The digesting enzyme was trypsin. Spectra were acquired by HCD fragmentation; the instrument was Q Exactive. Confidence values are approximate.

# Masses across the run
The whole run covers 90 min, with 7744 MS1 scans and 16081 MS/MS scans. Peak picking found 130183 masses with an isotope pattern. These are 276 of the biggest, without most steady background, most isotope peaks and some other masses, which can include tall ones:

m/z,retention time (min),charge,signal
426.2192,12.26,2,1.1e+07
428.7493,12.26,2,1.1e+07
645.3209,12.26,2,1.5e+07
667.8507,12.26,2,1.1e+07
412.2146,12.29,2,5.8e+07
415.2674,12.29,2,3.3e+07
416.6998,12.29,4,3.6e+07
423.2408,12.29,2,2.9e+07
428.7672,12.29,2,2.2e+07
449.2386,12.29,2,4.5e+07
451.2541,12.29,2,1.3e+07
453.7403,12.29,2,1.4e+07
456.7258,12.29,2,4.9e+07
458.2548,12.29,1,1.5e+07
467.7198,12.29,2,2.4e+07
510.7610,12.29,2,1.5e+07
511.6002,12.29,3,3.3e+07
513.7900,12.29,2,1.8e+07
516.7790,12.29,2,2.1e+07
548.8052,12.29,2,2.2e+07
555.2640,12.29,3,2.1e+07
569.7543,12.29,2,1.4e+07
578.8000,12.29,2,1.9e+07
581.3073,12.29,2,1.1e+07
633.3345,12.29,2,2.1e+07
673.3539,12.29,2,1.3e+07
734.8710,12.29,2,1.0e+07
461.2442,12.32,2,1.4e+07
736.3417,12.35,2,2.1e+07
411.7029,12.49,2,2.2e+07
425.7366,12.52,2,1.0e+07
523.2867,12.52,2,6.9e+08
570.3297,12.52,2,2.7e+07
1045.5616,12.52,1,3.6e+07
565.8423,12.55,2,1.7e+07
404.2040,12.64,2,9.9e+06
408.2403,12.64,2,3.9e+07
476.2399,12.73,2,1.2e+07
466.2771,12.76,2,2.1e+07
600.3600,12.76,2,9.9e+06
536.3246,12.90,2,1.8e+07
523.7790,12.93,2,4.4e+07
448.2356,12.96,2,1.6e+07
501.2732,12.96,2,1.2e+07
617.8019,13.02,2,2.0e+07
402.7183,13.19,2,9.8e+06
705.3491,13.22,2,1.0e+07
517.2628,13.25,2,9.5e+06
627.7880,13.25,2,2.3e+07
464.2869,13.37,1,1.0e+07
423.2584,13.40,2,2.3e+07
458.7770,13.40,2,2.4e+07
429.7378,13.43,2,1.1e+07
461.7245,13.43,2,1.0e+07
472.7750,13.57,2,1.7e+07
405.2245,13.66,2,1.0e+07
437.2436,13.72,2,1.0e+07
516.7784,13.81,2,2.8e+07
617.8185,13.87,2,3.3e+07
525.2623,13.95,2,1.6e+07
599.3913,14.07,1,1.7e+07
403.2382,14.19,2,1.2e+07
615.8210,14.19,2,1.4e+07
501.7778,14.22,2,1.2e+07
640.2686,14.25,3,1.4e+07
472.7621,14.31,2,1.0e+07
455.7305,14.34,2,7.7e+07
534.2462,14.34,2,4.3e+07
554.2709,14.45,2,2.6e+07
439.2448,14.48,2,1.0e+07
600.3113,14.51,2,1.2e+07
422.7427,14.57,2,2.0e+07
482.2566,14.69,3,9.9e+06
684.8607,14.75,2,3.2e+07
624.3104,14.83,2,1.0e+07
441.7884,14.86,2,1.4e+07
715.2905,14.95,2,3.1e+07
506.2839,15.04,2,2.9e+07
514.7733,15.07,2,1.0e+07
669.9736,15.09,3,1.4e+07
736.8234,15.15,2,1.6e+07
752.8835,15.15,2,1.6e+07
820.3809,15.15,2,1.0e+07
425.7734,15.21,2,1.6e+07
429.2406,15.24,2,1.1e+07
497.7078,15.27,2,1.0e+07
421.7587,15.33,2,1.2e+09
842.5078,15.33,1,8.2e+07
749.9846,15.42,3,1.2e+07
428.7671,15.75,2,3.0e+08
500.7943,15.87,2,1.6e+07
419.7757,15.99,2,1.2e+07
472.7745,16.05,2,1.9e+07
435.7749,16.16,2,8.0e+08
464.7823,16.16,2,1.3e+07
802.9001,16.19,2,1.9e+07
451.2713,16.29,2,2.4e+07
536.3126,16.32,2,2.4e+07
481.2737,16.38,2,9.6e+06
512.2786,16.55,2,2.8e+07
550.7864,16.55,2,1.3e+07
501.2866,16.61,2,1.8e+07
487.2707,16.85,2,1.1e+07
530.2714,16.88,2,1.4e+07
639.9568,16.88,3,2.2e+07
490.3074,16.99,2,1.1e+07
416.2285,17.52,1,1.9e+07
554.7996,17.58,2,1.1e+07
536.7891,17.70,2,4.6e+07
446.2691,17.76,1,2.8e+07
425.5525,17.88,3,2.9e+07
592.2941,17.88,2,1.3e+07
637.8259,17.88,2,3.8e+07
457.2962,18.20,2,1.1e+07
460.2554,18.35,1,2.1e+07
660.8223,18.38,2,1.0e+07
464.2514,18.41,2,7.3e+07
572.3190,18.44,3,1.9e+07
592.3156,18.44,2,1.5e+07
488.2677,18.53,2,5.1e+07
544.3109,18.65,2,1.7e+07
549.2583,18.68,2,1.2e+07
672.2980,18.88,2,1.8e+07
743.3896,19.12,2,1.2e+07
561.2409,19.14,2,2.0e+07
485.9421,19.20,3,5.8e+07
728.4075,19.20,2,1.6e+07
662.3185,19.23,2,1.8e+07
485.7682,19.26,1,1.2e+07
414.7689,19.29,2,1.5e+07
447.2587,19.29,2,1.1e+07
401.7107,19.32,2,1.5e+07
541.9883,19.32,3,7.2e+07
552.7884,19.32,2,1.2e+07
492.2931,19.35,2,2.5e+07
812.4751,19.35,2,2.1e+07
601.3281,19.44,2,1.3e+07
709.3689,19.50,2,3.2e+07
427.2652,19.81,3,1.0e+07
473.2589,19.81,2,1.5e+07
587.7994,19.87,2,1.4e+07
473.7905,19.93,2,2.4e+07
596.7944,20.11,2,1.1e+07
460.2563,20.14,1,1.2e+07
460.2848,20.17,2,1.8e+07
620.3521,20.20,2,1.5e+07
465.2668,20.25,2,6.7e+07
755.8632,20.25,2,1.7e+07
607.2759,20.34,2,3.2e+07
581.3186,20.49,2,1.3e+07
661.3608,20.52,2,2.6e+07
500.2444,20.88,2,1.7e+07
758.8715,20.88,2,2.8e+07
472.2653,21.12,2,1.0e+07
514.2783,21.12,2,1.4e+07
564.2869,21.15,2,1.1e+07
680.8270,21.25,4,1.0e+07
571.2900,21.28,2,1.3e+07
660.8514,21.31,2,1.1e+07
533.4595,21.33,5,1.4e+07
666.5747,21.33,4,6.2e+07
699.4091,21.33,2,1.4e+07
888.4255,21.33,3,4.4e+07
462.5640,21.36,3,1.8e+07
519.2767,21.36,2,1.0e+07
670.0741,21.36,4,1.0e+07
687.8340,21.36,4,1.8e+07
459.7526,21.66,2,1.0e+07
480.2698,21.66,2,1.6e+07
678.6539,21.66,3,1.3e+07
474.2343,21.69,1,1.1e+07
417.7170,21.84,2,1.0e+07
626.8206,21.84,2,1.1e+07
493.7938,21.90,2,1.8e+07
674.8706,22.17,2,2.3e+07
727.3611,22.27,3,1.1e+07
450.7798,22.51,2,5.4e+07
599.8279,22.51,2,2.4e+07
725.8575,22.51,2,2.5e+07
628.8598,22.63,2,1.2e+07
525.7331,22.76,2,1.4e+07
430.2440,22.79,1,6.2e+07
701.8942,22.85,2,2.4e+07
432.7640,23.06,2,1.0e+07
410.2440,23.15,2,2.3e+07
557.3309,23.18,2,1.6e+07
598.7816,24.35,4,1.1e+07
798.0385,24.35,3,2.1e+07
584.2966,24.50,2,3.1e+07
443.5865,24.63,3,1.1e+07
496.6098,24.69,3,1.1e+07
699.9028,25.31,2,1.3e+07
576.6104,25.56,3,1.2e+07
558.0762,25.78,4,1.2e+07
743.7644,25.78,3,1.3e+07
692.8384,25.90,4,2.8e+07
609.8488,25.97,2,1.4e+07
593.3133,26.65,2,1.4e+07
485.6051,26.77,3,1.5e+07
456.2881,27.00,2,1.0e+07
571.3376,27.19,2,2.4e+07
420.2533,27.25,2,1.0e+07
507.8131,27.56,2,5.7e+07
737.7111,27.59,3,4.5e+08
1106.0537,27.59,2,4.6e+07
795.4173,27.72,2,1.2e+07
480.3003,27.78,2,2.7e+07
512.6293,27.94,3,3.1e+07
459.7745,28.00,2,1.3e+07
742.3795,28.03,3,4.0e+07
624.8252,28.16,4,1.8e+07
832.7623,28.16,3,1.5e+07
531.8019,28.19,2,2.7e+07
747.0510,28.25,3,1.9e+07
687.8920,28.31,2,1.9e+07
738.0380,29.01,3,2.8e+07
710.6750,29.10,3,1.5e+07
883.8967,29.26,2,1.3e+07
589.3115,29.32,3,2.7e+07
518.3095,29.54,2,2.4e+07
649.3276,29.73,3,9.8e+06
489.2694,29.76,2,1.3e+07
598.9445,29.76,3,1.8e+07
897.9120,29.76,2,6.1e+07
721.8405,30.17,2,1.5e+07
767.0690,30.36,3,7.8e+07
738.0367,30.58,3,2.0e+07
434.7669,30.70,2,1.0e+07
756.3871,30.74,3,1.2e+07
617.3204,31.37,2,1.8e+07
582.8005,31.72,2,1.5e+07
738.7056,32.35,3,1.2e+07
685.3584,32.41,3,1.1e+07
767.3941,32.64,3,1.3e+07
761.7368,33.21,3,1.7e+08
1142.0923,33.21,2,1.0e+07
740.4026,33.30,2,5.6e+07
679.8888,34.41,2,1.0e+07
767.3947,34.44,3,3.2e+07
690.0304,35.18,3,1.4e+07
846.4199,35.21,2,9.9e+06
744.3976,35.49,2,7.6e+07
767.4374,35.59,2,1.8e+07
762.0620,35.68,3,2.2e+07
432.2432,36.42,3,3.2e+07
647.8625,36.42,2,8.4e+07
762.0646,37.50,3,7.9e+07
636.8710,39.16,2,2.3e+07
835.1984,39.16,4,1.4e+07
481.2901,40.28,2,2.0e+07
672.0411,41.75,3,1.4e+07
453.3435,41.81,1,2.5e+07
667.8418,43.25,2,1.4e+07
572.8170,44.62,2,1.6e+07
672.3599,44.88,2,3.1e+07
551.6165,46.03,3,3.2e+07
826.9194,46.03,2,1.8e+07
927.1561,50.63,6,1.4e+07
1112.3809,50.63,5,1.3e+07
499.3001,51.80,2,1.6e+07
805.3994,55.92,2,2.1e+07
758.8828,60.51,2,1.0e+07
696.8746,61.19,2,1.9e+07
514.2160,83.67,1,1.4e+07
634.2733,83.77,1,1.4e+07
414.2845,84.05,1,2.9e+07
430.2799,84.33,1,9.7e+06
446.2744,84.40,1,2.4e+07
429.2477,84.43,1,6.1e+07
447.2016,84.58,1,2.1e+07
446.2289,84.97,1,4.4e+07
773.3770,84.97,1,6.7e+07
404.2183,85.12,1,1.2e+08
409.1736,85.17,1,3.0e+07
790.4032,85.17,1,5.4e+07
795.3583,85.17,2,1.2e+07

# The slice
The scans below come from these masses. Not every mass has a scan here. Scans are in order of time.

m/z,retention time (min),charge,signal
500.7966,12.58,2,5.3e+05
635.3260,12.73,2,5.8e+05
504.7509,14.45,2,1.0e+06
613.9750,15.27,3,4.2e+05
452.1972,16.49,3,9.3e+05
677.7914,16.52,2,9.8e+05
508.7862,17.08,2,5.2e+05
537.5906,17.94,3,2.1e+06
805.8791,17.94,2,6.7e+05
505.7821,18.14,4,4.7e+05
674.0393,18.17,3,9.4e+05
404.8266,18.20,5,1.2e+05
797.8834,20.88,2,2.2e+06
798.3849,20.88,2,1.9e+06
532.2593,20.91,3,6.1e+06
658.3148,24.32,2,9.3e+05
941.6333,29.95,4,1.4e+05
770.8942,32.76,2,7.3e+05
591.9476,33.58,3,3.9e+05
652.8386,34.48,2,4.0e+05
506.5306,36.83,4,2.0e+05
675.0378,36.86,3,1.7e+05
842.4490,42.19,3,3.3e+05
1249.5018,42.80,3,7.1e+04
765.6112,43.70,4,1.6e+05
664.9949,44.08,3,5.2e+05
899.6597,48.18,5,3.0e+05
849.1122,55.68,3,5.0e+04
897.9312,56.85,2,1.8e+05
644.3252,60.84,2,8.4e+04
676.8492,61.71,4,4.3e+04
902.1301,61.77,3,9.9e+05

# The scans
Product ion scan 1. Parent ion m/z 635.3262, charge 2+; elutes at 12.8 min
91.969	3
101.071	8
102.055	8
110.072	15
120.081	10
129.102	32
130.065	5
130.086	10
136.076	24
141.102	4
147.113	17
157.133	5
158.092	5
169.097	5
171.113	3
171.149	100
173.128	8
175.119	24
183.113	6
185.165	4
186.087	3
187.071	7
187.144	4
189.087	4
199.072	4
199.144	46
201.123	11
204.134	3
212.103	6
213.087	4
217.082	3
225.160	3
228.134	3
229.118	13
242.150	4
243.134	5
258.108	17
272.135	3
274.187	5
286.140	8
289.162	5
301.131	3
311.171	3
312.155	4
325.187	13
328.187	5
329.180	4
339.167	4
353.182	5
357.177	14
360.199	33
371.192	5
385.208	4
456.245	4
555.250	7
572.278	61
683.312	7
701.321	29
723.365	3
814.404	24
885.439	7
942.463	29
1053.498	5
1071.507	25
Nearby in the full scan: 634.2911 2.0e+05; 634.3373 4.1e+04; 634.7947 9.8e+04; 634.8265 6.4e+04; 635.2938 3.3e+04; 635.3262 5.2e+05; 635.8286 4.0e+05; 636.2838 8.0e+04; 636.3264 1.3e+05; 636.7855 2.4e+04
Ions assigned: 175.119 -> y(1), 289.162 -> y(2), 360.199 -> y(3), 572.278 -> y(5), 701.321 -> y(6), 814.404 -> y(7), 885.439 -> y(8), 942.463 -> y(9), 1071.507 -> y(10), 199.144 -> b(2), 328.187 -> b(3), 385.208 -> b(4), 456.245 -> b(5), 158.092 -> y(1)-NH3, 272.135 -> y(2)-NH3, 555.250 -> y(5)-NH3, 683.312 -> y(6)-H2O, 1053.498 -> y(10)-H2O, 171.149 -> a(2), 186.087 -> internal AN, 187.071 -> internal EG, 201.123 -> internal VE-CO, 213.087 -> internal PD, 229.118 -> internal VE, 242.150 -> internal GAI, 243.134 -> internal IE, 258.108 -> internal EGA, 286.140 -> internal VEG, 357.177 -> internal VEGA, 371.192 -> internal EGAI, 102.055 -> imm(E)
Peptide: VVEGAIEPDANR (99%)

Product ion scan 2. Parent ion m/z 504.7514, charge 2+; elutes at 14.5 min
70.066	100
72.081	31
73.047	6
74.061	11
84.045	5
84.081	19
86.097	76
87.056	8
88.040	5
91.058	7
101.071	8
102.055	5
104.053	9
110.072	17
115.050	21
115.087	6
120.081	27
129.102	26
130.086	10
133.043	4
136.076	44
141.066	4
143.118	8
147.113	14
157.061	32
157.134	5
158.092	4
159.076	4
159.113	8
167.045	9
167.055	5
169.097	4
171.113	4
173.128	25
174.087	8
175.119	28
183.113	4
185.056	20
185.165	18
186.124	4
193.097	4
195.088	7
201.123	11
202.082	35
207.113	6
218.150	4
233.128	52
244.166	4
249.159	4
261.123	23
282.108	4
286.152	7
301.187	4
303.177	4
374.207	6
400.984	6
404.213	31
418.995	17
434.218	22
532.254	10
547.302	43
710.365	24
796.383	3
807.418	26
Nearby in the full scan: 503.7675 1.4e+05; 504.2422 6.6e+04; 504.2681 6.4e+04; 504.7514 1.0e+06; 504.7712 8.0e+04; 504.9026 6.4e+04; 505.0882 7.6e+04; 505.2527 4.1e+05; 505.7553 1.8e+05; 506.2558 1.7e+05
Ions assigned: 175.119 -> y(1), 303.177 -> y(2), 434.218 -> y(3), 547.302 -> y(4), 710.365 -> y(5), 807.418 -> y(6), 404.213 -> y(6)++, 202.082 -> b(2), 158.092 -> y(1)-NH3, 286.152 -> y(2)-NH3, 185.056 -> b(2)-NH3, 282.108 -> b(3)-NH3, 174.087 -> a(2), 233.128 -> internal PY-CO, 261.123 -> internal PY, 374.207 -> internal PYL, 70.066 -> imm(P), 84.045 -> imm(Q-NH3), 86.097 -> imm(L/I), 87.056 -> imm(N), 101.071 -> imm(Q), 104.053 -> imm(M), 136.076 -> imm(Y)
Peptide: SNPYLMQR (99%)

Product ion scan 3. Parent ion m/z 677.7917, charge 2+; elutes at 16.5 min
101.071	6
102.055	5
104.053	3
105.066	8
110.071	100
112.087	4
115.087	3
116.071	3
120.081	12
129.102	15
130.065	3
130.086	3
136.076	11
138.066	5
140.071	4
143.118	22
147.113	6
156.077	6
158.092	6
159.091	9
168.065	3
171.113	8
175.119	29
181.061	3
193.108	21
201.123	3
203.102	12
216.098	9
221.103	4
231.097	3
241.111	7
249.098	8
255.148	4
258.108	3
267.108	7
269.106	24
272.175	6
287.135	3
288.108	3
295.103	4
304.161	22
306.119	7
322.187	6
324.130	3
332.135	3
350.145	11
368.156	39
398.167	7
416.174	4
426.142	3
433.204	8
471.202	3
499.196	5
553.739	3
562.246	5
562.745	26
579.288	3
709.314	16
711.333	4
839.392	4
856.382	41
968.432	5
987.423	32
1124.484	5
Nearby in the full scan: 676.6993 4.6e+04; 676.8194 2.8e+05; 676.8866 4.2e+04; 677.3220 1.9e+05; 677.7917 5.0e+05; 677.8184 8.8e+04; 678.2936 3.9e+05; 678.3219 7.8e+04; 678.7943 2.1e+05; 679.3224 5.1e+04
Ions assigned: 175.119 -> y(1), 304.161 -> y(2), 433.204 -> y(3), 562.246 -> y(4), 709.314 -> y(5), 856.382 -> y(6), 987.423 -> y(7), 1124.484 -> y(8), 562.745 -> y(8)++, 231.097 -> b(2), 368.156 -> b(3), 499.196 -> b(4), 158.092 -> y(1)-NH3, 287.135 -> y(2)-NH3, 416.174 -> y(3)-NH3, 553.739 -> y(8)-H2O++, 350.145 -> b(3)-H2O, 203.102 -> a(2), 471.202 -> a(4), 241.111 -> internal HM-CO, 249.098 -> internal EH-H2O, 267.108 -> internal EH, 269.106 -> internal HM, 102.055 -> imm(E), 104.053 -> imm(M), 110.071 -> imm(H), 112.087 -> imm(R-NH3), 120.081 -> imm(F)
Peptide: TEHMFFEEER (99%)

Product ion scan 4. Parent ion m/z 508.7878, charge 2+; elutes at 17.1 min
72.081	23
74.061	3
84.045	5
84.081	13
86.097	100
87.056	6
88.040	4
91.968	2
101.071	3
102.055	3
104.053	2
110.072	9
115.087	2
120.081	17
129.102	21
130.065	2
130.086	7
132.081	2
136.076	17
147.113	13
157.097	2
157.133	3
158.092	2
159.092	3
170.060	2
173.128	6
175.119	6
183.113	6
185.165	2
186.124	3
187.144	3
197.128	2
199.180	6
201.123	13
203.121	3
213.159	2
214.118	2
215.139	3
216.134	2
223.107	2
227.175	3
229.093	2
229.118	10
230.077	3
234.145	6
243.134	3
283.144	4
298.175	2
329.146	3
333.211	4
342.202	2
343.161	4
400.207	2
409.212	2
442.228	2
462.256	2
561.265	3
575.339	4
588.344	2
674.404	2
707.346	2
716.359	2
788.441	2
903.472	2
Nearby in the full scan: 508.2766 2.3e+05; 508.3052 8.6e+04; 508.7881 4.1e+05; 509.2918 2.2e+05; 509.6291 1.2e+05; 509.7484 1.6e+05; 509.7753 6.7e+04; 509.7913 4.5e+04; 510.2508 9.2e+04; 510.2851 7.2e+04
Ions assigned: 147.113 -> y(1), 234.145 -> y(2), 333.211 -> y(3), 462.256 -> y(4), 575.339 -> y(5), 674.404 -> y(6), 788.441 -> y(7), 903.472 -> y(8), 229.118 -> b(2), 343.161 -> b(3), 442.228 -> b(4), 129.102 -> y(1)-H2O, 130.086 -> y(1)-NH3, 216.134 -> y(2)-H2O, 201.123 -> a(2), 185.165 -> internal VL-CO, 186.124 -> internal NV-CO, 213.159 -> internal VL, 214.118 -> internal NV, 215.139 -> internal LE-CO, 230.077 -> internal DN, 243.134 -> internal LE, 329.146 -> internal DNV, 342.202 -> internal VLE, 72.081 -> imm(V), 84.045 -> imm(E-H2O), 84.081 -> imm(K-NH3), 86.097 -> imm(L/I), 87.056 -> imm(N), 88.040 -> imm(D), 102.055 -> imm(E)
Peptide: IDNVLEVSK (99%)

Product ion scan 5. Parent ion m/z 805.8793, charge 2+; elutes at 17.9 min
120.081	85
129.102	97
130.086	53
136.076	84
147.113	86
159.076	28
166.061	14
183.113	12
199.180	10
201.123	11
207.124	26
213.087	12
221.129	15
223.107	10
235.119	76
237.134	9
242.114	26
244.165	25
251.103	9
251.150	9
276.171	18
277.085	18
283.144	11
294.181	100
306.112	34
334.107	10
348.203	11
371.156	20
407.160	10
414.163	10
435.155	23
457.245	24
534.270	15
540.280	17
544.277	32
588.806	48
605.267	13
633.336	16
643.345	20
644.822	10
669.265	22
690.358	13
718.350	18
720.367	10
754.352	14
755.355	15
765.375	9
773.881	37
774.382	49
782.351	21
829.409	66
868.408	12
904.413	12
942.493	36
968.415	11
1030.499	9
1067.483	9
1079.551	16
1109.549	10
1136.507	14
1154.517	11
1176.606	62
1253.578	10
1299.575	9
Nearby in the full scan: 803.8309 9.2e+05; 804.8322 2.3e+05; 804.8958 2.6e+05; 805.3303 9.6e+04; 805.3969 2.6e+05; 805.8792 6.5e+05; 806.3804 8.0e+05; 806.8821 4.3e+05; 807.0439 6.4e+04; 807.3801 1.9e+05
Ions assigned: 147.113 -> y(1), 294.181 -> y(2), 457.245 -> y(3), 544.277 -> y(4), 643.345 -> y(5), 829.409 -> y(7), 942.493 -> y(8), 1079.551 -> y(9), 540.280 -> y(9)++, 1176.606 -> y(10), 588.806 -> y(10)++, 755.355 -> y(13)++, 159.076 -> b(2), 306.112 -> b(3), 435.155 -> b(4), 669.265 -> b(6), 782.351 -> b(7), 968.415 -> b(9), 1067.483 -> b(10), 1154.517 -> b(11), 129.102 -> y(1)-H2O, 130.086 -> y(1)-NH3, 276.171 -> y(2)-H2O, 242.114 -> b(3)-CH4SO, 371.156 -> b(4)-CH4SO, 605.267 -> b(6)-CH4SO, 718.350 -> b(7)-CH4SO, 904.413 -> b(9)-CH4SO, 1136.507 -> b(11)-H2O, 1253.578 -> b(12)-CH4SO, 1299.575 -> b(12)-H2O, 407.160 -> a(4), 754.352 -> a(7), 773.881 -> p-CH4SO++, 207.124 -> internal PH-CO, 223.107 -> internal SY-CO, 235.119 -> internal PH, 251.103 -> internal SY, 251.150 -> internal HI, 277.085 -> internal M(+15.99)E, 334.107 -> internal GM(+15.99)E, 348.203 -> internal PHI, 534.270 -> internal PHIGE, 633.336 -> internal PHIGEV, 120.081 -> imm(F), 136.076 -> imm(Y), 774.382 -> p-CH4SO++ isotope
Peptide: TGM(+15.99)EPHIGEVSYFK (99%)

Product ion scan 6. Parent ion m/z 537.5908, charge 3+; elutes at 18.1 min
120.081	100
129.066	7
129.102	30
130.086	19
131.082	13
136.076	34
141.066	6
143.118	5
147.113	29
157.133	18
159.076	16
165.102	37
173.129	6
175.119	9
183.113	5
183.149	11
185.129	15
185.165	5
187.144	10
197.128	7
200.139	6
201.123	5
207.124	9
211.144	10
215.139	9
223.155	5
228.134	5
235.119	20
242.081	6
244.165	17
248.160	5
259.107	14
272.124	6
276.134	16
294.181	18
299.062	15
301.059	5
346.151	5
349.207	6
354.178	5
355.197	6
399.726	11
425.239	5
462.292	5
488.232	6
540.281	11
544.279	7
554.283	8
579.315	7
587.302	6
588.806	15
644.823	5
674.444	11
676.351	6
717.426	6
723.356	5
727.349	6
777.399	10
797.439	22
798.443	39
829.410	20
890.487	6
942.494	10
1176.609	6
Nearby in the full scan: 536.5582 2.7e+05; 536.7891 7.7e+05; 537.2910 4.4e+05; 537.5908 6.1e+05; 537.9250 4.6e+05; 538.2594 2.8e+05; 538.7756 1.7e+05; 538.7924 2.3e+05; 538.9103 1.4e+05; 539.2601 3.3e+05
The same neutral mass as scan 5, in a different charge state and at about the same time. Recurring here: that scan's y(1), y(2), y(4), y(7), y(8), y(9)++, y(10) and y(10)++.
Ions assigned: 147.113 -> y(1), 294.181 -> y(2), 544.279 -> y(4), 829.410 -> y(7), 942.494 -> y(8), 540.281 -> y(9)++, 1176.609 -> y(10), 588.806 -> y(10)++, 159.076 -> b(2), 129.102 -> y(1)-H2O, 130.086 -> y(1)-NH3, 141.066 -> b(2)-H2O, 131.082 -> a(2), 120.081 -> imm(F), 136.076 -> imm(Y)
Peptide: TGM(+15.99)EPHIGEVSYFK (99%)

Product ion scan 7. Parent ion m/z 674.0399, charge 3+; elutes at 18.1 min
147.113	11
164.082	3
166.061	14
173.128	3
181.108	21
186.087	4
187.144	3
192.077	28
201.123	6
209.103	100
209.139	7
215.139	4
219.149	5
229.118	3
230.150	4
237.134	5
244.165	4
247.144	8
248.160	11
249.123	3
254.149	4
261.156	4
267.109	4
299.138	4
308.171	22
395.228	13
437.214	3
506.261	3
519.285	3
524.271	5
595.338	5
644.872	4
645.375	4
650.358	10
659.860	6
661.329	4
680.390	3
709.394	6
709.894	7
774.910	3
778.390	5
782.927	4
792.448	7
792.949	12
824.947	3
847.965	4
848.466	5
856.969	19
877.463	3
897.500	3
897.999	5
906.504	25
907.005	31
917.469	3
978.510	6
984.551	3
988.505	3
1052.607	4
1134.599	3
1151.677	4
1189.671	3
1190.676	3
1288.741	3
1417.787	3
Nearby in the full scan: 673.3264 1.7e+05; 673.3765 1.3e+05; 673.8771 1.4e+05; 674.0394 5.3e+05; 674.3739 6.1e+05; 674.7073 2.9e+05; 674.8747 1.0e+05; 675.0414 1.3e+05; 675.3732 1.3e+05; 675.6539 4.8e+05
Ions assigned: 147.113 -> y(1), 248.160 -> y(2), 395.228 -> y(3), 524.271 -> y(4), 661.329 -> y(5), 984.551 -> y(8), 792.448 -> y(14)++, 856.969 -> y(15)++, 906.504 -> y(16)++, 650.358 -> y(17)+++, 209.103 -> b(2), 308.171 -> b(3), 437.214 -> b(4), 680.390 -> b(13)++, 230.150 -> y(2)-H2O, 506.261 -> y(4)-H2O, 847.965 -> y(15)-H2O++, 897.500 -> y(16)-H2O++, 181.108 -> a(2), 173.128 -> internal TV-CO, 201.123 -> internal TV, 209.139 -> internal HV-CO, 229.118 -> internal VE, 237.134 -> internal HV, 249.123 -> internal FT, 267.109 -> internal HE, 792.949 -> y(14)++ isotope, 848.466 -> y(15)-H2O++ isotope, 897.999 -> y(16)-H2O++ isotope, 907.005 -> y(16)++ isotope
Peptide: AHVEGSTVVRPLLHEFTK (99%)

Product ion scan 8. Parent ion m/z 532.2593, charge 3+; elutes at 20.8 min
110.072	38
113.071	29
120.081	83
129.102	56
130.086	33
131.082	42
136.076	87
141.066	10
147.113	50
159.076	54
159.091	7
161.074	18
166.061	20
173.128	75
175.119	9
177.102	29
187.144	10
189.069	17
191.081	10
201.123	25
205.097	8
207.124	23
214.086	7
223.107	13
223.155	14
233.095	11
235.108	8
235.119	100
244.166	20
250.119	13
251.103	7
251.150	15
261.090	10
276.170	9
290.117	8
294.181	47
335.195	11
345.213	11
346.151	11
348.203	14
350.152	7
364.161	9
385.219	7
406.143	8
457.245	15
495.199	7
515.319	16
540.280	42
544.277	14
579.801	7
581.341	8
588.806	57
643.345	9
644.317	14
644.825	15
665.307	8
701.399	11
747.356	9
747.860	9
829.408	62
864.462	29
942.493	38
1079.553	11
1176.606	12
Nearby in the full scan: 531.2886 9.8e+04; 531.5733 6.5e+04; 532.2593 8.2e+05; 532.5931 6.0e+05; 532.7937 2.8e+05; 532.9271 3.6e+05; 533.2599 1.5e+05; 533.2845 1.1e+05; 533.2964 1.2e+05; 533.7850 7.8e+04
Compared with scan 5, this peptide measures about 15.99 Da lighter. Shared peaks include that scan's y(4), y(5), y(7), y(8), y(9), y(9)++, y(10) and y(10)++. Moved by the same mass, divided by the ion's charge: that scan's b(3) to 290.117, y(13)++ to 747.356.
Ions assigned: 147.113 -> y(1), 294.181 -> y(2), 457.245 -> y(3), 544.277 -> y(4), 643.345 -> y(5), 829.408 -> y(7), 942.493 -> y(8), 1079.553 -> y(9), 540.280 -> y(9)++, 1176.606 -> y(10), 588.806 -> y(10)++, 747.356 -> y(13)++, 159.076 -> b(2), 290.117 -> b(3), 129.102 -> y(1)-H2O, 130.086 -> y(1)-NH3, 276.170 -> y(2)-H2O, 579.801 -> y(10)-H2O++, 644.317 -> y(11)-H2O++, 141.066 -> b(2)-H2O, 131.082 -> a(2), 161.074 -> internal GM-CO, 189.069 -> internal GM, 207.124 -> internal PH-CO, 223.107 -> internal SY-CO, 223.155 -> internal HI-CO, 233.095 -> internal ME-CO, 235.119 -> internal PH, 251.103 -> internal SY, 251.150 -> internal HI, 261.090 -> internal ME, 346.151 -> internal EPH-H2O, 348.203 -> internal PHI, 364.161 -> internal EPH, 495.199 -> internal MEPH, 110.072 -> imm(H), 120.081 -> imm(F), 136.076 -> imm(Y), 644.825 -> y(11)-H2O++ isotope, 747.860 -> y(13)++ isotope
Peptide: TGMEPHIGEVSYFK (99%)

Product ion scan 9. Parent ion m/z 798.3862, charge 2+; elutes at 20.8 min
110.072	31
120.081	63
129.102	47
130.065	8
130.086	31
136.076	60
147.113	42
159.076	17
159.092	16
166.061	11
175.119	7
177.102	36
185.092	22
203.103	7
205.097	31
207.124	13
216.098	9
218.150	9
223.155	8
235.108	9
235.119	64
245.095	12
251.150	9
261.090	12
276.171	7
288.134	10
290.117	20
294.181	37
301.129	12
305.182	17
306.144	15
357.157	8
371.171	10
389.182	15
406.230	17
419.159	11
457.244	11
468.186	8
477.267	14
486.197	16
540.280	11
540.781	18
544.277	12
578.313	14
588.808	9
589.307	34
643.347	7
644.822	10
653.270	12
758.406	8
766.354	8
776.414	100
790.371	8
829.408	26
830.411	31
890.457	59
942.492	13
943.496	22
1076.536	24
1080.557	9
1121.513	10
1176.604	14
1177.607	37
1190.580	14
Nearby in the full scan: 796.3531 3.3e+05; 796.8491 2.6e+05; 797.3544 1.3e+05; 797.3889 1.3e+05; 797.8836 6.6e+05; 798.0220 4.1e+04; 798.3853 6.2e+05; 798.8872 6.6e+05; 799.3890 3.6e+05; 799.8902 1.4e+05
Ions assigned: 147.113 -> y(1), 294.181 -> y(2), 457.244 -> y(3), 544.277 -> y(4), 643.347 -> y(5), 829.408 -> y(7), 942.492 -> y(8), 540.280 -> y(9)++, 1176.604 -> y(10), 588.808 -> y(10)++, 159.076 -> b(2), 290.117 -> b(3), 419.159 -> b(4), 653.270 -> b(6), 766.354 -> b(7), 129.102 -> y(1)-H2O, 130.086 -> y(1)-NH3, 276.171 -> y(2)-H2O, 110.072 -> imm(H), 120.081 -> imm(F), 136.076 -> imm(Y), 540.781 -> y(9)++ isotope, 589.307 -> y(10)++ isotope, 830.411 -> y(7) isotope, 943.496 -> y(8) isotope, 1177.607 -> y(10) isotope
Peptide: TGMEPHIGEVSYFK selected as M+1 (99%)

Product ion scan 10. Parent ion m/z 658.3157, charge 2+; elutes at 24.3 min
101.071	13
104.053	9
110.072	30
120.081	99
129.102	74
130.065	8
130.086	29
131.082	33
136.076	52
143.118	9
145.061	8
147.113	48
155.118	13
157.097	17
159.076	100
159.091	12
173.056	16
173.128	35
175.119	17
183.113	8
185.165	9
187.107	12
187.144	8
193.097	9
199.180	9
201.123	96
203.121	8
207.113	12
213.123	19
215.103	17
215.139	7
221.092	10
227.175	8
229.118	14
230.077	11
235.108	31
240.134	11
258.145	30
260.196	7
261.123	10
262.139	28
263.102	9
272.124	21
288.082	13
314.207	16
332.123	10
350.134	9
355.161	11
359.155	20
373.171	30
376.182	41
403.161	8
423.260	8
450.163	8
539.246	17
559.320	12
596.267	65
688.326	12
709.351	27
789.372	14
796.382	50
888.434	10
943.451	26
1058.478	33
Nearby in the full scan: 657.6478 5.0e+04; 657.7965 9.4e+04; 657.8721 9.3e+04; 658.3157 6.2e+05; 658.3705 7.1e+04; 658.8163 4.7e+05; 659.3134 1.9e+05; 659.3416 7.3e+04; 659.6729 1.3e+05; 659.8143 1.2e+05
Ions assigned: 147.113 -> y(1), 262.139 -> y(2), 376.182 -> y(3), 539.246 -> y(4), 596.267 -> y(5), 709.351 -> y(6), 796.382 -> y(7), 943.451 -> y(8), 1058.478 -> y(9), 159.076 -> b(2), 258.145 -> b(3), 373.171 -> b(4), 129.102 -> y(1)-H2O, 130.086 -> y(1)-NH3, 359.155 -> y(3)-NH3, 240.134 -> b(3)-H2O, 355.161 -> b(4)-H2O, 131.082 -> a(2), 157.097 -> internal GV, 173.128 -> internal SL-CO, 183.113 -> internal SL-H2O, 187.107 -> internal VD-CO, 193.097 -> internal GY-CO, 201.123 -> internal SL, 207.113 -> internal FS-CO, 215.103 -> internal VD, 221.092 -> internal GY, 230.077 -> internal ND, 235.108 -> internal FS, 263.102 -> internal DF, 272.124 -> internal GVD, 332.123 -> internal DFS-H2O, 350.134 -> internal DFS, 450.163 -> internal GYND, 120.081 -> imm(F), 136.076 -> imm(Y)
Peptide: TGVDFSLGYNDK (99%)

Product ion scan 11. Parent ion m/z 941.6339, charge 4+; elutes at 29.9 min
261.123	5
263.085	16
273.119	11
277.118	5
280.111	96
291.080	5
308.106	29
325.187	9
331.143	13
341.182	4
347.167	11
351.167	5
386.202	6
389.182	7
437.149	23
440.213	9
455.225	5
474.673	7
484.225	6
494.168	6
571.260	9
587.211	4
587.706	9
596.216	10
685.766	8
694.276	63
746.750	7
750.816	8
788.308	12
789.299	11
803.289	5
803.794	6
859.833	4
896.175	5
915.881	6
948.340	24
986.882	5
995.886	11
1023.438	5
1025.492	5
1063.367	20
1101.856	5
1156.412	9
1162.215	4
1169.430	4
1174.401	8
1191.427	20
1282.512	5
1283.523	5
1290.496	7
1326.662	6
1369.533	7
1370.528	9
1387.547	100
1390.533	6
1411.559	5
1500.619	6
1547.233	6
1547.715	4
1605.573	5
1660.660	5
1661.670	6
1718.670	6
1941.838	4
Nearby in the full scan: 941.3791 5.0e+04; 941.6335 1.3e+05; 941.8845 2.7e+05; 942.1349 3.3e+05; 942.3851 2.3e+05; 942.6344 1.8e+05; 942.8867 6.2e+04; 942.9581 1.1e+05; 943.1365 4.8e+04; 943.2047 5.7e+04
Ions assigned: 347.167 -> y(3), 484.225 -> y(4), 571.260 -> y(5), 788.308 -> y(7), 948.340 -> y(8), 474.673 -> y(8)++, 1063.367 -> y(9), 1191.427 -> y(10), 596.216 -> y(10)++, 1290.496 -> y(11), 1387.547 -> y(12), 694.276 -> y(12)++, 1500.619 -> y(13), 750.816 -> y(13)++, 1660.660 -> y(14), 915.881 -> y(16)++, 1023.438 -> y(18)++, 308.106 -> b(2), 437.149 -> b(3), 494.168 -> b(4), 746.750 -> b(11)++, 1605.573 -> b(12), 803.289 -> b(12)++, 1718.670 -> b(13), 859.833 -> b(13)++, 995.886 -> b(16)++, 1174.401 -> y(10)-NH3, 587.211 -> y(10)-H2O++, 587.706 -> y(10)-NH3++, 1369.533 -> y(12)-H2O, 1370.528 -> y(12)-NH3, 685.766 -> y(12)-NH3++, 986.882 -> b(16)-H2O++, 280.111 -> a(2), 273.119 -> internal SQG, 277.118 -> internal FE, 325.187 -> internal PVQ, 331.143 -> internal GIC(+57.02), 386.202 -> internal LSQG, 440.213 -> internal PVQD, 803.794 -> b(12)++ isotope, 1661.670 -> y(14) isotope
Peptide: C(+57.02)FEGC(+57.02)EC(+57.02)DDRYLLSQGIC(+57.02)IPVQDC(+57.02)GC(+57.02)SHDGR (99%)

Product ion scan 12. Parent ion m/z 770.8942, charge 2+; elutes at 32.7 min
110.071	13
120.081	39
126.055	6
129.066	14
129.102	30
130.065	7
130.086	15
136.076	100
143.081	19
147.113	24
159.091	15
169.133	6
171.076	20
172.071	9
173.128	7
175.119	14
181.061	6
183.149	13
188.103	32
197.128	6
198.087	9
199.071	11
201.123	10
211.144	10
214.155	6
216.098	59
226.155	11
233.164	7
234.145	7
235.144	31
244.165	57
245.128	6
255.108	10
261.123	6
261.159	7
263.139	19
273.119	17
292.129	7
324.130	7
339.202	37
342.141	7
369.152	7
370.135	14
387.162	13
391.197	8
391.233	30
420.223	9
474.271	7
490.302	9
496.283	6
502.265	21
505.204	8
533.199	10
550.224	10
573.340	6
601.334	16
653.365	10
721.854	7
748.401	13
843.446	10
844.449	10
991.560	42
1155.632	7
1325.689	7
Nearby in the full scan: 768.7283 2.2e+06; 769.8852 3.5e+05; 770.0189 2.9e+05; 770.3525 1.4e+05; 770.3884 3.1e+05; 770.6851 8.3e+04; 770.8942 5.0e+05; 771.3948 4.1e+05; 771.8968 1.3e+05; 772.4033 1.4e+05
Ions assigned: 147.113 -> y(1), 244.165 -> y(2), 391.233 -> y(3), 490.302 -> y(4), 653.365 -> y(5), 991.560 -> y(8), 496.283 -> y(8)++, 1325.689 -> y(11), 216.098 -> b(2), 273.119 -> b(3), 387.162 -> b(4), 550.224 -> b(5), 129.102 -> y(1)-H2O, 130.086 -> y(1)-NH3, 226.155 -> y(2)-H2O, 198.087 -> b(2)-H2O, 199.071 -> b(2)-NH3, 255.108 -> b(3)-H2O, 369.152 -> b(4)-H2O, 370.135 -> b(4)-NH3, 533.199 -> b(5)-NH3, 188.103 -> a(2), 172.071 -> internal GN, 183.149 -> internal PL-CO, 211.144 -> internal PL, 235.144 -> internal YV-CO, 245.128 -> internal FP, 261.123 -> internal YP, 263.139 -> internal YV, 292.129 -> internal QY, 339.202 -> internal PLQ, 391.197 -> internal QYV, 502.265 -> internal YPLQ, 601.334 -> internal PLQYV, 748.401 -> internal PLQYVF, 120.081 -> imm(F), 136.076 -> imm(Y)
Peptide: NTGNYPLQYVFPK (99%)

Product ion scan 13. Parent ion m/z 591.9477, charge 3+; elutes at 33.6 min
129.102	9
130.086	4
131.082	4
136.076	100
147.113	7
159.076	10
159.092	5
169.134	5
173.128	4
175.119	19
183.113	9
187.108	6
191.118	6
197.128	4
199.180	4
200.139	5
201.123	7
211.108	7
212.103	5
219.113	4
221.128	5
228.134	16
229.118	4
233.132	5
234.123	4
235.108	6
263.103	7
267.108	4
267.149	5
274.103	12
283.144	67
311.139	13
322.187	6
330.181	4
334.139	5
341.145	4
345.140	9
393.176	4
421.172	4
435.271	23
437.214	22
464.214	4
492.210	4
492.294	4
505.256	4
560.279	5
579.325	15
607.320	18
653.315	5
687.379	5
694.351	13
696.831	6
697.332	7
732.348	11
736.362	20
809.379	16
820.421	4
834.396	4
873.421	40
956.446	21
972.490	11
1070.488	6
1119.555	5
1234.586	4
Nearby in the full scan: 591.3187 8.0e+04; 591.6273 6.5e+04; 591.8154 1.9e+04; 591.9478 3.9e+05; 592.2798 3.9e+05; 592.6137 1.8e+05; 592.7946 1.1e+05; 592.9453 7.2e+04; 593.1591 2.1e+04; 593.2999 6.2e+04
Ions assigned: 175.119 -> y(1), 322.187 -> y(2), 435.271 -> y(3), 607.320 -> y(5), 736.362 -> y(6), 873.421 -> y(7), 437.214 -> y(7)++, 972.490 -> y(8), 1119.555 -> y(9), 560.279 -> y(9)++, 1234.586 -> y(10), 653.315 -> y(11)++, 696.831 -> y(12)++, 732.348 -> y(13)++, 311.139 -> b(2), 283.144 -> a(2), 131.082 -> internal AS-CO, 159.076 -> internal AS, 191.118 -> internal FA-CO, 201.123 -> internal DL-CO, 219.113 -> internal FA, 229.118 -> internal DL, 235.108 -> internal DF-CO, 263.103 -> internal DF, 267.108 -> internal HE, 274.103 -> internal SAD, 334.139 -> internal ADF, 345.140 -> internal ASAD, 421.172 -> internal SADF, 136.076 -> imm(Y), 697.332 -> y(12)++ isotope
Peptide: YFASADFVHEGDLFR (99%)

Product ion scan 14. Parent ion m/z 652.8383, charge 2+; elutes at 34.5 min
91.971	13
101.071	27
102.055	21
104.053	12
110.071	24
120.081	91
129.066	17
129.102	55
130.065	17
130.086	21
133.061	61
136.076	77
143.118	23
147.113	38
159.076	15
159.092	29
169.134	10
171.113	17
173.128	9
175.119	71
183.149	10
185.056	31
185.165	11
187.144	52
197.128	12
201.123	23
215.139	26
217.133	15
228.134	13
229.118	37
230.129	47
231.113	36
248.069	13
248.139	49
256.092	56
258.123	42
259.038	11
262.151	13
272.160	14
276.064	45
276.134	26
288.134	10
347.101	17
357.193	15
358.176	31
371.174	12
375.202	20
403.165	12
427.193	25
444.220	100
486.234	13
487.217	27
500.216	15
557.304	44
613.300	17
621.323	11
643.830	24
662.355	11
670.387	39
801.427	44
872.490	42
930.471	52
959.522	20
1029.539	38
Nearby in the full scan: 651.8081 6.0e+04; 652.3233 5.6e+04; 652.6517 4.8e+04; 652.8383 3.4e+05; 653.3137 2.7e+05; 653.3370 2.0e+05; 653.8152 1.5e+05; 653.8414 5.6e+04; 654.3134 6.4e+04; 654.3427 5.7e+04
Ions assigned: 175.119 -> y(1), 444.220 -> y(4), 557.304 -> y(5), 670.387 -> y(6), 801.427 -> y(7), 930.471 -> y(8), 1029.539 -> y(9), 276.134 -> b(2), 375.202 -> b(3), 427.193 -> y(4)-NH3, 258.123 -> b(2)-H2O, 357.193 -> b(3)-H2O, 358.176 -> b(3)-NH3, 486.234 -> b(4)-H2O, 487.217 -> b(4)-NH3, 101.071 -> a(1), 248.139 -> a(2), 643.830 -> p-H2O++, 201.123 -> internal VE-CO, 229.118 -> internal VE, 102.055 -> imm(E), 104.053 -> imm(M), 120.081 -> imm(F)
Peptide: QFVEMLLPGDR (99%)
Looks chimeric with: DC(+57.02)ASPLC(+57.02)ELIK/2 at m/z 653.31, with 147.113 -> y(1), 276.064 -> b(2), 347.101 -> b(3), 662.355 -> y(5), 872.490 -> y(7), 959.522 -> y(8)

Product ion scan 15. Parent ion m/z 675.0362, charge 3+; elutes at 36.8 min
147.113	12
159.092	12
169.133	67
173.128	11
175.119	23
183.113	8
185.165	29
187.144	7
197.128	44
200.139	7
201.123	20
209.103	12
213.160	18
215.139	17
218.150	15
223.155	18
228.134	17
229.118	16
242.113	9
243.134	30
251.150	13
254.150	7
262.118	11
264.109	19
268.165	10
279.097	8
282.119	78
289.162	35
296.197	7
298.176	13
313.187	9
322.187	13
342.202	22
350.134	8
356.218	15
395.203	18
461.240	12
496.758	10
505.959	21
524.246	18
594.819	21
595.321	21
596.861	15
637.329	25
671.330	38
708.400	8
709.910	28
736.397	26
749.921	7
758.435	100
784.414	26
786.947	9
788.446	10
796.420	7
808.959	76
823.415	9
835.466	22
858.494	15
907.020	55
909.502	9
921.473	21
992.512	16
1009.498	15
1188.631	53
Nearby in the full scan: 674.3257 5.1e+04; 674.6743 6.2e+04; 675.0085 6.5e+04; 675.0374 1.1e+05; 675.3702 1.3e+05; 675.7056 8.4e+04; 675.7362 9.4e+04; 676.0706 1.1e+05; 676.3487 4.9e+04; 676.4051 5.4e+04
Ions assigned: 175.119 -> y(1), 322.187 -> y(2), 671.330 -> y(4), 784.414 -> y(5), 921.473 -> y(6), 461.240 -> y(6)++, 992.512 -> y(7), 496.758 -> y(7)++, 1188.631 -> y(9), 594.819 -> y(9)++, 282.119 -> b(3), 395.203 -> b(4), 524.246 -> b(5), 637.329 -> b(6), 736.397 -> b(7), 835.466 -> b(8), 264.109 -> b(3)-H2O, 708.400 -> a(7), 268.165 -> internal PVA, 296.197 -> internal VVP, 342.202 -> internal ELV, 356.218 -> internal IEL, 159.092 -> imm(W), 595.321 -> y(9)++ isotope
Peptide: SGHIELVVPVAHIWYFR (99%)

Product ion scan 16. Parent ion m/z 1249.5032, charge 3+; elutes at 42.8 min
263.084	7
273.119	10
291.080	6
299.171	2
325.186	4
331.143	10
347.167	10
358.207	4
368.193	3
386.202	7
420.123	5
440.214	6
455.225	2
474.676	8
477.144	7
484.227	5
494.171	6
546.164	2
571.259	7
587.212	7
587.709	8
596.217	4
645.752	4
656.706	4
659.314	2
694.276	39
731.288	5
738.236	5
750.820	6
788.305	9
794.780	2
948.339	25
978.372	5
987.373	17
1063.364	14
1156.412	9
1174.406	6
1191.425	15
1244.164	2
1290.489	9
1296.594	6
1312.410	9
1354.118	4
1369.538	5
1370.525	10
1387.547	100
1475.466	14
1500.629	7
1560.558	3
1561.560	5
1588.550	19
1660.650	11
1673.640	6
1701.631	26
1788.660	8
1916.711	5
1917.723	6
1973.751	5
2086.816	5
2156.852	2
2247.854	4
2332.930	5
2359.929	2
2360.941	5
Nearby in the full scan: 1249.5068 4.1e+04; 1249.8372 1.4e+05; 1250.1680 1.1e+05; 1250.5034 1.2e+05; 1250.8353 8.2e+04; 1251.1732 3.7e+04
Relative to scan 11, the neutral mass is about 17.02 Da lighter. The peaks in common include that scan's y(10), y(10)++, y(11), y(12), y(12)++, y(13), y(13)++ and y(14). Moved by the same mass, divided by the ion's charge: scan 11's b(2) to 291.080, b(3) to 420.123, b(4) to 477.144, b(11)++ to 738.236, b(12) to 1588.550.
Ions assigned: 347.167 -> y(3), 484.227 -> y(4), 571.259 -> y(5), 731.288 -> y(6), 788.305 -> y(7), 948.339 -> y(8), 474.676 -> y(8)++, 1063.364 -> y(9), 1191.425 -> y(10), 596.217 -> y(10)++, 1290.489 -> y(11), 645.752 -> y(11)++, 1387.547 -> y(12), 694.276 -> y(12)++, 1500.629 -> y(13), 750.820 -> y(13)++, 1660.650 -> y(14), 291.080 -> b(2), 420.123 -> b(3), 477.144 -> b(4), 1312.410 -> b(10), 656.706 -> b(10)++, 1475.466 -> b(11), 738.236 -> b(11)++, 1588.550 -> b(12), 794.780 -> b(12)++, 1701.631 -> b(13), 1788.660 -> b(14), 1916.711 -> b(15), 1973.751 -> b(16), 987.373 -> b(16)++, 2086.816 -> b(17), 2359.929 -> b(19), 1174.406 -> y(10)-NH3, 587.212 -> y(10)-H2O++, 587.709 -> y(10)-NH3++, 1369.538 -> y(12)-H2O, 1370.525 -> y(12)-NH3, 978.372 -> b(16)-H2O++, 263.084 -> a(2), 1560.558 -> a(12), 1673.640 -> a(13), 273.119 -> internal SQG, 299.171 -> internal QGI, 325.186 -> internal PVQ, 331.143 -> internal GIC(+57.02), 386.202 -> internal LSQG, 440.214 -> internal PVQD, 494.171 -> internal FEGC(+57.02), 1561.560 -> a(12) isotope, 1917.723 -> b(15) isotope, 2360.941 -> b(19) isotope
Peptide: C(+39.99)FEGC(+57.02)EC(+57.02)DDRYLLSQGIC(+57.02)IPVQDC(+57.02)GC(+57.02)SHDGR (70%)

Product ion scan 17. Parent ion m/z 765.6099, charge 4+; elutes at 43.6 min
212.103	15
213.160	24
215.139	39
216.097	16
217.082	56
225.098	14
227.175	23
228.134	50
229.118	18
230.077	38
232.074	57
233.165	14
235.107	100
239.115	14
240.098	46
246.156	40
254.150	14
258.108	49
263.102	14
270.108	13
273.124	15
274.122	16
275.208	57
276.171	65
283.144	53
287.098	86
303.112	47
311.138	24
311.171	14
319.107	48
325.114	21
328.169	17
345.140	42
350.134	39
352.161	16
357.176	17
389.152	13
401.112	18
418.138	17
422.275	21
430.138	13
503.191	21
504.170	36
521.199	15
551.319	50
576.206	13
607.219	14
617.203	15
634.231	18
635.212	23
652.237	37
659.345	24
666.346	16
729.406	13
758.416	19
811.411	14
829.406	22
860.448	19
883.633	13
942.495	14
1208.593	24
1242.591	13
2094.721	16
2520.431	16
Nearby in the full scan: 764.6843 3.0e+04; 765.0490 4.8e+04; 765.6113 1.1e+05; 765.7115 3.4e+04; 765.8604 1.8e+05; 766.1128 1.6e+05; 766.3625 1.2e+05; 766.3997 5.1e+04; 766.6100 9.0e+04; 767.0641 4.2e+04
Ions assigned: 275.208 -> y(2), 422.275 -> y(3), 551.319 -> y(4), 666.346 -> y(5), 829.406 -> y(6), 942.495 -> y(7), 1208.593 -> y(9), 860.448 -> y(14)++, 235.107 -> b(2), 350.134 -> b(3), 521.199 -> b(5), 652.237 -> b(6), 503.191 -> b(5)-H2O, 504.170 -> b(5)-NH3, 634.231 -> b(6)-H2O, 635.212 -> b(6)-NH3, 287.098 -> internal DNG, 303.112 -> internal NGM, 319.107 -> internal C(+57.02)AS, 345.140 -> internal SEQ, 352.161 -> internal VDH, 357.176 -> internal EQV, 418.138 -> internal DNGM
Peptide: SFDNGMIC(+57.02)ASEQVVVVDHEIYDEFKK (90%)

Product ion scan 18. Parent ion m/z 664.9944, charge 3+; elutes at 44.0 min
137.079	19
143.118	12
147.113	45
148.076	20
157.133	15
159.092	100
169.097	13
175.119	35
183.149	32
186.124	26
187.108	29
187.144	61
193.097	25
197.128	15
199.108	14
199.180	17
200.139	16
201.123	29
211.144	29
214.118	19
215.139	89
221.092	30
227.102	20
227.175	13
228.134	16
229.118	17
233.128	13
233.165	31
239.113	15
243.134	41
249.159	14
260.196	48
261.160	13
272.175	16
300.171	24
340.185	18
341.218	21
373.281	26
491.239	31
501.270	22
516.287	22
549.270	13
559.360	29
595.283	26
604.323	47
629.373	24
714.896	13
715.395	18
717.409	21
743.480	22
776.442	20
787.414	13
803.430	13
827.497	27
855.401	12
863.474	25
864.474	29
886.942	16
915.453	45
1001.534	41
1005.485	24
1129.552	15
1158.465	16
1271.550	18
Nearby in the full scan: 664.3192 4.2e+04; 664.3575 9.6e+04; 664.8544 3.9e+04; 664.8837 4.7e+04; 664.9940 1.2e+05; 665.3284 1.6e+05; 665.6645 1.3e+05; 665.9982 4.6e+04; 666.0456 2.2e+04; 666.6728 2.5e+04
Ions assigned: 147.113 -> y(1), 260.196 -> y(2), 373.281 -> y(3), 187.144 -> y(3)++, 559.360 -> y(4), 714.896 -> y(12)++, 886.942 -> y(15)++, 915.453 -> y(16)++, 221.092 -> b(2), 193.097 -> a(2), 159.092 -> imm(W), 715.395 -> y(12)++ isotope
Peptide: YGNDDD(+14.02)RADEIGVWLLK (10%); YGNDDDRAD(+14.02)EIGVWLLK (10%); YGNDDDR(+14.02)ADEIGVWLLK (10%)
These differ only in where the modification sits.

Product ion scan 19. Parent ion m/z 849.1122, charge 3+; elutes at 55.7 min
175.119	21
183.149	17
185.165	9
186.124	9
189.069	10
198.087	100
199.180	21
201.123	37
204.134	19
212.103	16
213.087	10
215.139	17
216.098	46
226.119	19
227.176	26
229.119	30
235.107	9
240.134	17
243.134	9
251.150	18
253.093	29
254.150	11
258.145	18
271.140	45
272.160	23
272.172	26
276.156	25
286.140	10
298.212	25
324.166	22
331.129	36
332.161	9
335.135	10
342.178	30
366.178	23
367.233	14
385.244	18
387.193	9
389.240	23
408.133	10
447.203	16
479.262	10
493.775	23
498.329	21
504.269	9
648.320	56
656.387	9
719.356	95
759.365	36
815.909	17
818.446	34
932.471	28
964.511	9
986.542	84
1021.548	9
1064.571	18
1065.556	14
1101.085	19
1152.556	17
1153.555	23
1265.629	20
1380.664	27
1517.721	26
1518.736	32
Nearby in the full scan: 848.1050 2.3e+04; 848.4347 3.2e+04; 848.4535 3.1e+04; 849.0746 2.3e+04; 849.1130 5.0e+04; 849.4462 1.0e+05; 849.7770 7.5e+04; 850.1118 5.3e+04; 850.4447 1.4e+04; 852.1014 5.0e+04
Ions assigned: 276.156 -> y(2), 389.240 -> y(3), 504.269 -> y(4), 648.320 -> y(6), 719.356 -> y(7), 932.471 -> y(9), 1152.556 -> y(11), 1265.629 -> y(12), 1380.664 -> y(13), 1517.721 -> y(14), 759.365 -> y(14)++, 815.909 -> y(15)++, 964.511 -> y(18)++, 1064.571 -> y(20)++, 216.098 -> b(3), 258.145 -> y(2)-H2O, 198.087 -> b(3)-H2O, 254.150 -> internal ASL-H2O, 272.160 -> internal ASL, 286.140 -> internal DLG, 298.212 -> internal LAL, 335.135 -> internal GYN, 342.178 -> internal NVAG, 366.178 -> internal LHD, 385.244 -> internal SLAL, 479.262 -> internal LLHD, 1153.555 -> y(11) isotope, 1518.736 -> y(14) isotope
Peptide: GTGMASLALLLHDLGYNVAGSDIEK (90%)

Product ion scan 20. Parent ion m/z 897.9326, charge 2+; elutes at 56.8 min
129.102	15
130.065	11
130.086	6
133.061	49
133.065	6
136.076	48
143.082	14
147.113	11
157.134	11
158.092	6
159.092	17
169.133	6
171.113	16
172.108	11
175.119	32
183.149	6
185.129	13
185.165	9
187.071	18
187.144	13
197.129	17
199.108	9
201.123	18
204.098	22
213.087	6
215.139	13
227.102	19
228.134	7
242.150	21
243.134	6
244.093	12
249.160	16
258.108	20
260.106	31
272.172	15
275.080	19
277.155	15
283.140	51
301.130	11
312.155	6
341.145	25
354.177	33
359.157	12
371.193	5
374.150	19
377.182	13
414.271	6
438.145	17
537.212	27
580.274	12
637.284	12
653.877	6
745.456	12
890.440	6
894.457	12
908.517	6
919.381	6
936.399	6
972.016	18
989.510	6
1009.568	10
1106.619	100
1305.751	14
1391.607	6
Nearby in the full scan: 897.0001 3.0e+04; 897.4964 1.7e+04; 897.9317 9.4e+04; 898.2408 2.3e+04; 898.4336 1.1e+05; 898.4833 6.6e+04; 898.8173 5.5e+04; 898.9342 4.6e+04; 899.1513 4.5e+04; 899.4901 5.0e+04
Ions assigned: nothing assigned
Peptide: not identified

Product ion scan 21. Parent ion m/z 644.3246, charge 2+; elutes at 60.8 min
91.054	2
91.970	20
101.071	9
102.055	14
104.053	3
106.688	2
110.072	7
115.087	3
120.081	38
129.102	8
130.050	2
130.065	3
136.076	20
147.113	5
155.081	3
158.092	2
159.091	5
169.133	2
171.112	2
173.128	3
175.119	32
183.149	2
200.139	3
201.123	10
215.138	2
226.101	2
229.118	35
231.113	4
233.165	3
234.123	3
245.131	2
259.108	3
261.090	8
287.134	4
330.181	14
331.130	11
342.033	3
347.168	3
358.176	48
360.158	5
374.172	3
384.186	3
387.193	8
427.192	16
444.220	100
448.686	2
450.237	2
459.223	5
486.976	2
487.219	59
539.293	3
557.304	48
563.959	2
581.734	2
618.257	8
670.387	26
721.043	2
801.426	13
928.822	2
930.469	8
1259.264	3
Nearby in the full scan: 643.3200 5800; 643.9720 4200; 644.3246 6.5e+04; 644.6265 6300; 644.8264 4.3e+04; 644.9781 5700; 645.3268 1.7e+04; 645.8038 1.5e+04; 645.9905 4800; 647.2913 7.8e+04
Compared with scan 14, the neutral mass is about 17.03 Da lighter. The peaks in common include scan 14's y(1), y(4), y(5), y(6), y(7) and y(8). Moved by the same mass: that scan's b(2) to 259.108, b(3) to 358.176.
Ions assigned: 175.119 -> y(1), 347.168 -> y(3), 444.220 -> y(4), 557.304 -> y(5), 670.387 -> y(6), 801.426 -> y(7), 930.469 -> y(8), 259.108 -> b(2), 358.176 -> b(3), 487.219 -> b(4), 618.257 -> b(5), 158.092 -> y(1)-NH3, 427.192 -> y(4)-NH3, 539.293 -> y(5)-H2O, 231.113 -> a(2), 330.181 -> a(3), 459.223 -> a(4), 155.081 -> internal PG, 201.123 -> internal VE-CO, 229.118 -> internal VE, 245.131 -> internal ML, 261.090 -> internal EM, 360.158 -> internal VEM, 374.172 -> internal EML, 101.071 -> imm(Q), 102.055 -> imm(E), 104.053 -> imm(M), 120.081 -> imm(F)
Peptide: (-17.03)-QFVEMLLPGDR (99%)

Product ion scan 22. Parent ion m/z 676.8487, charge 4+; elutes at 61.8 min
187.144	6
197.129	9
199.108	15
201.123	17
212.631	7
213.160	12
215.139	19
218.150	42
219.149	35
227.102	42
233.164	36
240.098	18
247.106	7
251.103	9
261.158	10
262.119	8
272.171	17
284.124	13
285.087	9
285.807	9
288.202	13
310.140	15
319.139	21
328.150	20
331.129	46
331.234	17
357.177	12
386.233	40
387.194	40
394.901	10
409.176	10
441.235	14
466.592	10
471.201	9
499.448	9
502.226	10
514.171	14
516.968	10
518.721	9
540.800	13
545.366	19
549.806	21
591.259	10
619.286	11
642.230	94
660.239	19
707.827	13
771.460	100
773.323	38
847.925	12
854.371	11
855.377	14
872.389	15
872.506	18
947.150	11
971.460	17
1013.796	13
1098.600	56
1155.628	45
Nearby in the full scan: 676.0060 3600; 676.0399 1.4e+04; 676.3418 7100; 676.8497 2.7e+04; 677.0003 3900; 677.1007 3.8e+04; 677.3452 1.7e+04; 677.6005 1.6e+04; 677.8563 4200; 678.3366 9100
Ions assigned: 218.150 -> y(2), 331.234 -> y(3), 545.366 -> y(5), 771.460 -> y(7), 386.233 -> y(7)++, 872.506 -> y(8), 1098.600 -> y(10), 549.806 -> y(10)++, 1155.628 -> y(11), 660.239 -> b(6), 773.323 -> b(7), 872.389 -> b(8), 971.460 -> b(9), 201.123 -> y(2)-NH3, 540.800 -> y(10)-H2O++, 240.098 -> b(2)-H2O, 642.230 -> b(6)-H2O, 187.144 -> internal TL-CO, 197.129 -> internal TL-H2O, 199.108 -> internal TP, 213.160 -> internal LV, 215.139 -> internal TL, 227.102 -> internal PE, 233.164 -> internal FL-CO, 261.158 -> internal FL, 262.119 -> internal NF, 284.124 -> internal GPE, 310.140 -> internal PET-H2O, 319.139 -> internal GNF, 328.150 -> internal PET, 441.235 -> internal PETL
Peptide: EQGC(+57.02)NALVVFLGNFGPETPETLIAK (90%)

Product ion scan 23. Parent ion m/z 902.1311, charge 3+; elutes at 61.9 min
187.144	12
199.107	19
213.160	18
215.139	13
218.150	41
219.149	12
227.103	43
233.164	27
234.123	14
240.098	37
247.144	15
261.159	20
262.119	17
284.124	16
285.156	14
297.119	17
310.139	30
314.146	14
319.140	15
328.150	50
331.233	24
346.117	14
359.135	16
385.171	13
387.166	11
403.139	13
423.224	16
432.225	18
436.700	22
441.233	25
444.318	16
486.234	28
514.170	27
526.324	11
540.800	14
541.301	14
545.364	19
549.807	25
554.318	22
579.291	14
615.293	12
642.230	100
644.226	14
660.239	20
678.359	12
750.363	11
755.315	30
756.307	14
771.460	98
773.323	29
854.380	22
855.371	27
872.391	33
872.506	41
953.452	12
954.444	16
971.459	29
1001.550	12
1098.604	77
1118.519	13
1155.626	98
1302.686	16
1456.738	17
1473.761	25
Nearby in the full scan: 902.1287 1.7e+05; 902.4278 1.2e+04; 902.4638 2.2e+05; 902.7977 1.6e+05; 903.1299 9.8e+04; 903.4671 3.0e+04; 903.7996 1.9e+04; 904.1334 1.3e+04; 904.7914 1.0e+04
The same neutral mass as scan 22, at another charge and at about the same time. Shared peaks include scan 22's y(2), y(3), y(5), y(7), y(8), y(10), y(10)++ and y(11).
Ions assigned: 218.150 -> y(2), 331.233 -> y(3), 444.318 -> y(4), 545.364 -> y(5), 771.460 -> y(7), 872.506 -> y(8), 1001.550 -> y(9), 1098.604 -> y(10), 549.807 -> y(10)++, 1155.626 -> y(11), 1302.686 -> y(12), 1473.761 -> y(14), 660.239 -> b(6), 773.323 -> b(7), 872.391 -> b(8), 971.459 -> b(9), 1118.519 -> b(10), 540.800 -> y(10)-H2O++, 1456.738 -> y(14)-NH3, 240.098 -> b(2)-H2O, 297.119 -> b(3)-H2O, 642.230 -> b(6)-H2O, 755.315 -> b(7)-H2O, 854.380 -> b(8)-H2O, 855.371 -> b(8)-NH3, 953.452 -> b(9)-H2O, 187.144 -> internal TL-CO, 199.107 -> internal TP, 213.160 -> internal LV, 215.139 -> internal TL, 219.149 -> internal VF-CO, 227.103 -> internal PE, 233.164 -> internal FL-CO, 234.123 -> internal NF-CO, 247.144 -> internal VF, 261.159 -> internal FL, 262.119 -> internal NF, 284.124 -> internal GPE, 285.156 -> internal LGN, 310.139 -> internal PET-H2O, 319.140 -> internal GNF, 328.150 -> internal PET, 346.117 -> internal QGC(+57.02), 385.171 -> internal GPET, 403.139 -> internal GC(+57.02)NA, 432.225 -> internal FLGN, 441.233 -> internal PETL, 554.318 -> internal PETLI, 541.301 -> y(10)-H2O++ isotope
Peptide: EQGC(+57.02)NALVVFLGNFGPETPETLIAK (99%)

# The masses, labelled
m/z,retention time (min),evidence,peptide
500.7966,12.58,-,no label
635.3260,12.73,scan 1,VVEGAIEPDANR
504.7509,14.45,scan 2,SNPYLMQR
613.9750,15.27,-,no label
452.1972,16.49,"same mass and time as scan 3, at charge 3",TEHMFFEEER
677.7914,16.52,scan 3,TEHMFFEEER
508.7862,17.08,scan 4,IDNVLEVSK
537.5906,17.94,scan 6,TGM(+15.99)EPHIGEVSYFK
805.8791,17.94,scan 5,TGM(+15.99)EPHIGEVSYFK
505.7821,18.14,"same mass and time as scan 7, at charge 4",AHVEGSTVVRPLLHEFTK
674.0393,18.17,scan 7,AHVEGSTVVRPLLHEFTK
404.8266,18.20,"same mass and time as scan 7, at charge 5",AHVEGSTVVRPLLHEFTK
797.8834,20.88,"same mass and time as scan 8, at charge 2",TGMEPHIGEVSYFK
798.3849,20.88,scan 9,TGMEPHIGEVSYFK selected as M+1
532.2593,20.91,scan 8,TGMEPHIGEVSYFK
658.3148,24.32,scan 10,TGVDFSLGYNDK
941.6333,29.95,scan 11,C(+57.02)FEGC(+57.02)EC(+57.02)DDRYLLSQGIC(+57.02)IPVQDC(+57.02)GC(+57.02)SHDGR
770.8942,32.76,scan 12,NTGNYPLQYVFPK
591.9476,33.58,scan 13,YFASADFVHEGDLFR
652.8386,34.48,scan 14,QFVEMLLPGDR
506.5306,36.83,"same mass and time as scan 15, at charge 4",SGHIELVVPVAHIWYFR
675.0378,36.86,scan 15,SGHIELVVPVAHIWYFR
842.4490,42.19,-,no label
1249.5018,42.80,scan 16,C(+39.99)FEGC(+57.02)EC(+57.02)DDRYLLSQGIC(+57.02)IPVQDC(+57.02)GC(+57.02)SHDGR (uncertain)
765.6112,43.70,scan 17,SFDNGMIC(+57.02)ASEQVVVVDHEIYDEFKK
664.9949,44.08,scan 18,YGNDDD(+14.02)RADEIGVWLLK (only a guess)
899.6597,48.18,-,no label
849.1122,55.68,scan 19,GTGMASLALLLHDLGYNVAGSDIEK
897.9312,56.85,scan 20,no label
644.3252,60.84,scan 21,(-17.03)-QFVEMLLPGDR
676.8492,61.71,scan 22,EQGC(+57.02)NALVVFLGNFGPETPETLIAK
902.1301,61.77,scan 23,EQGC(+57.02)NALVVFLGNFGPETPETLIAK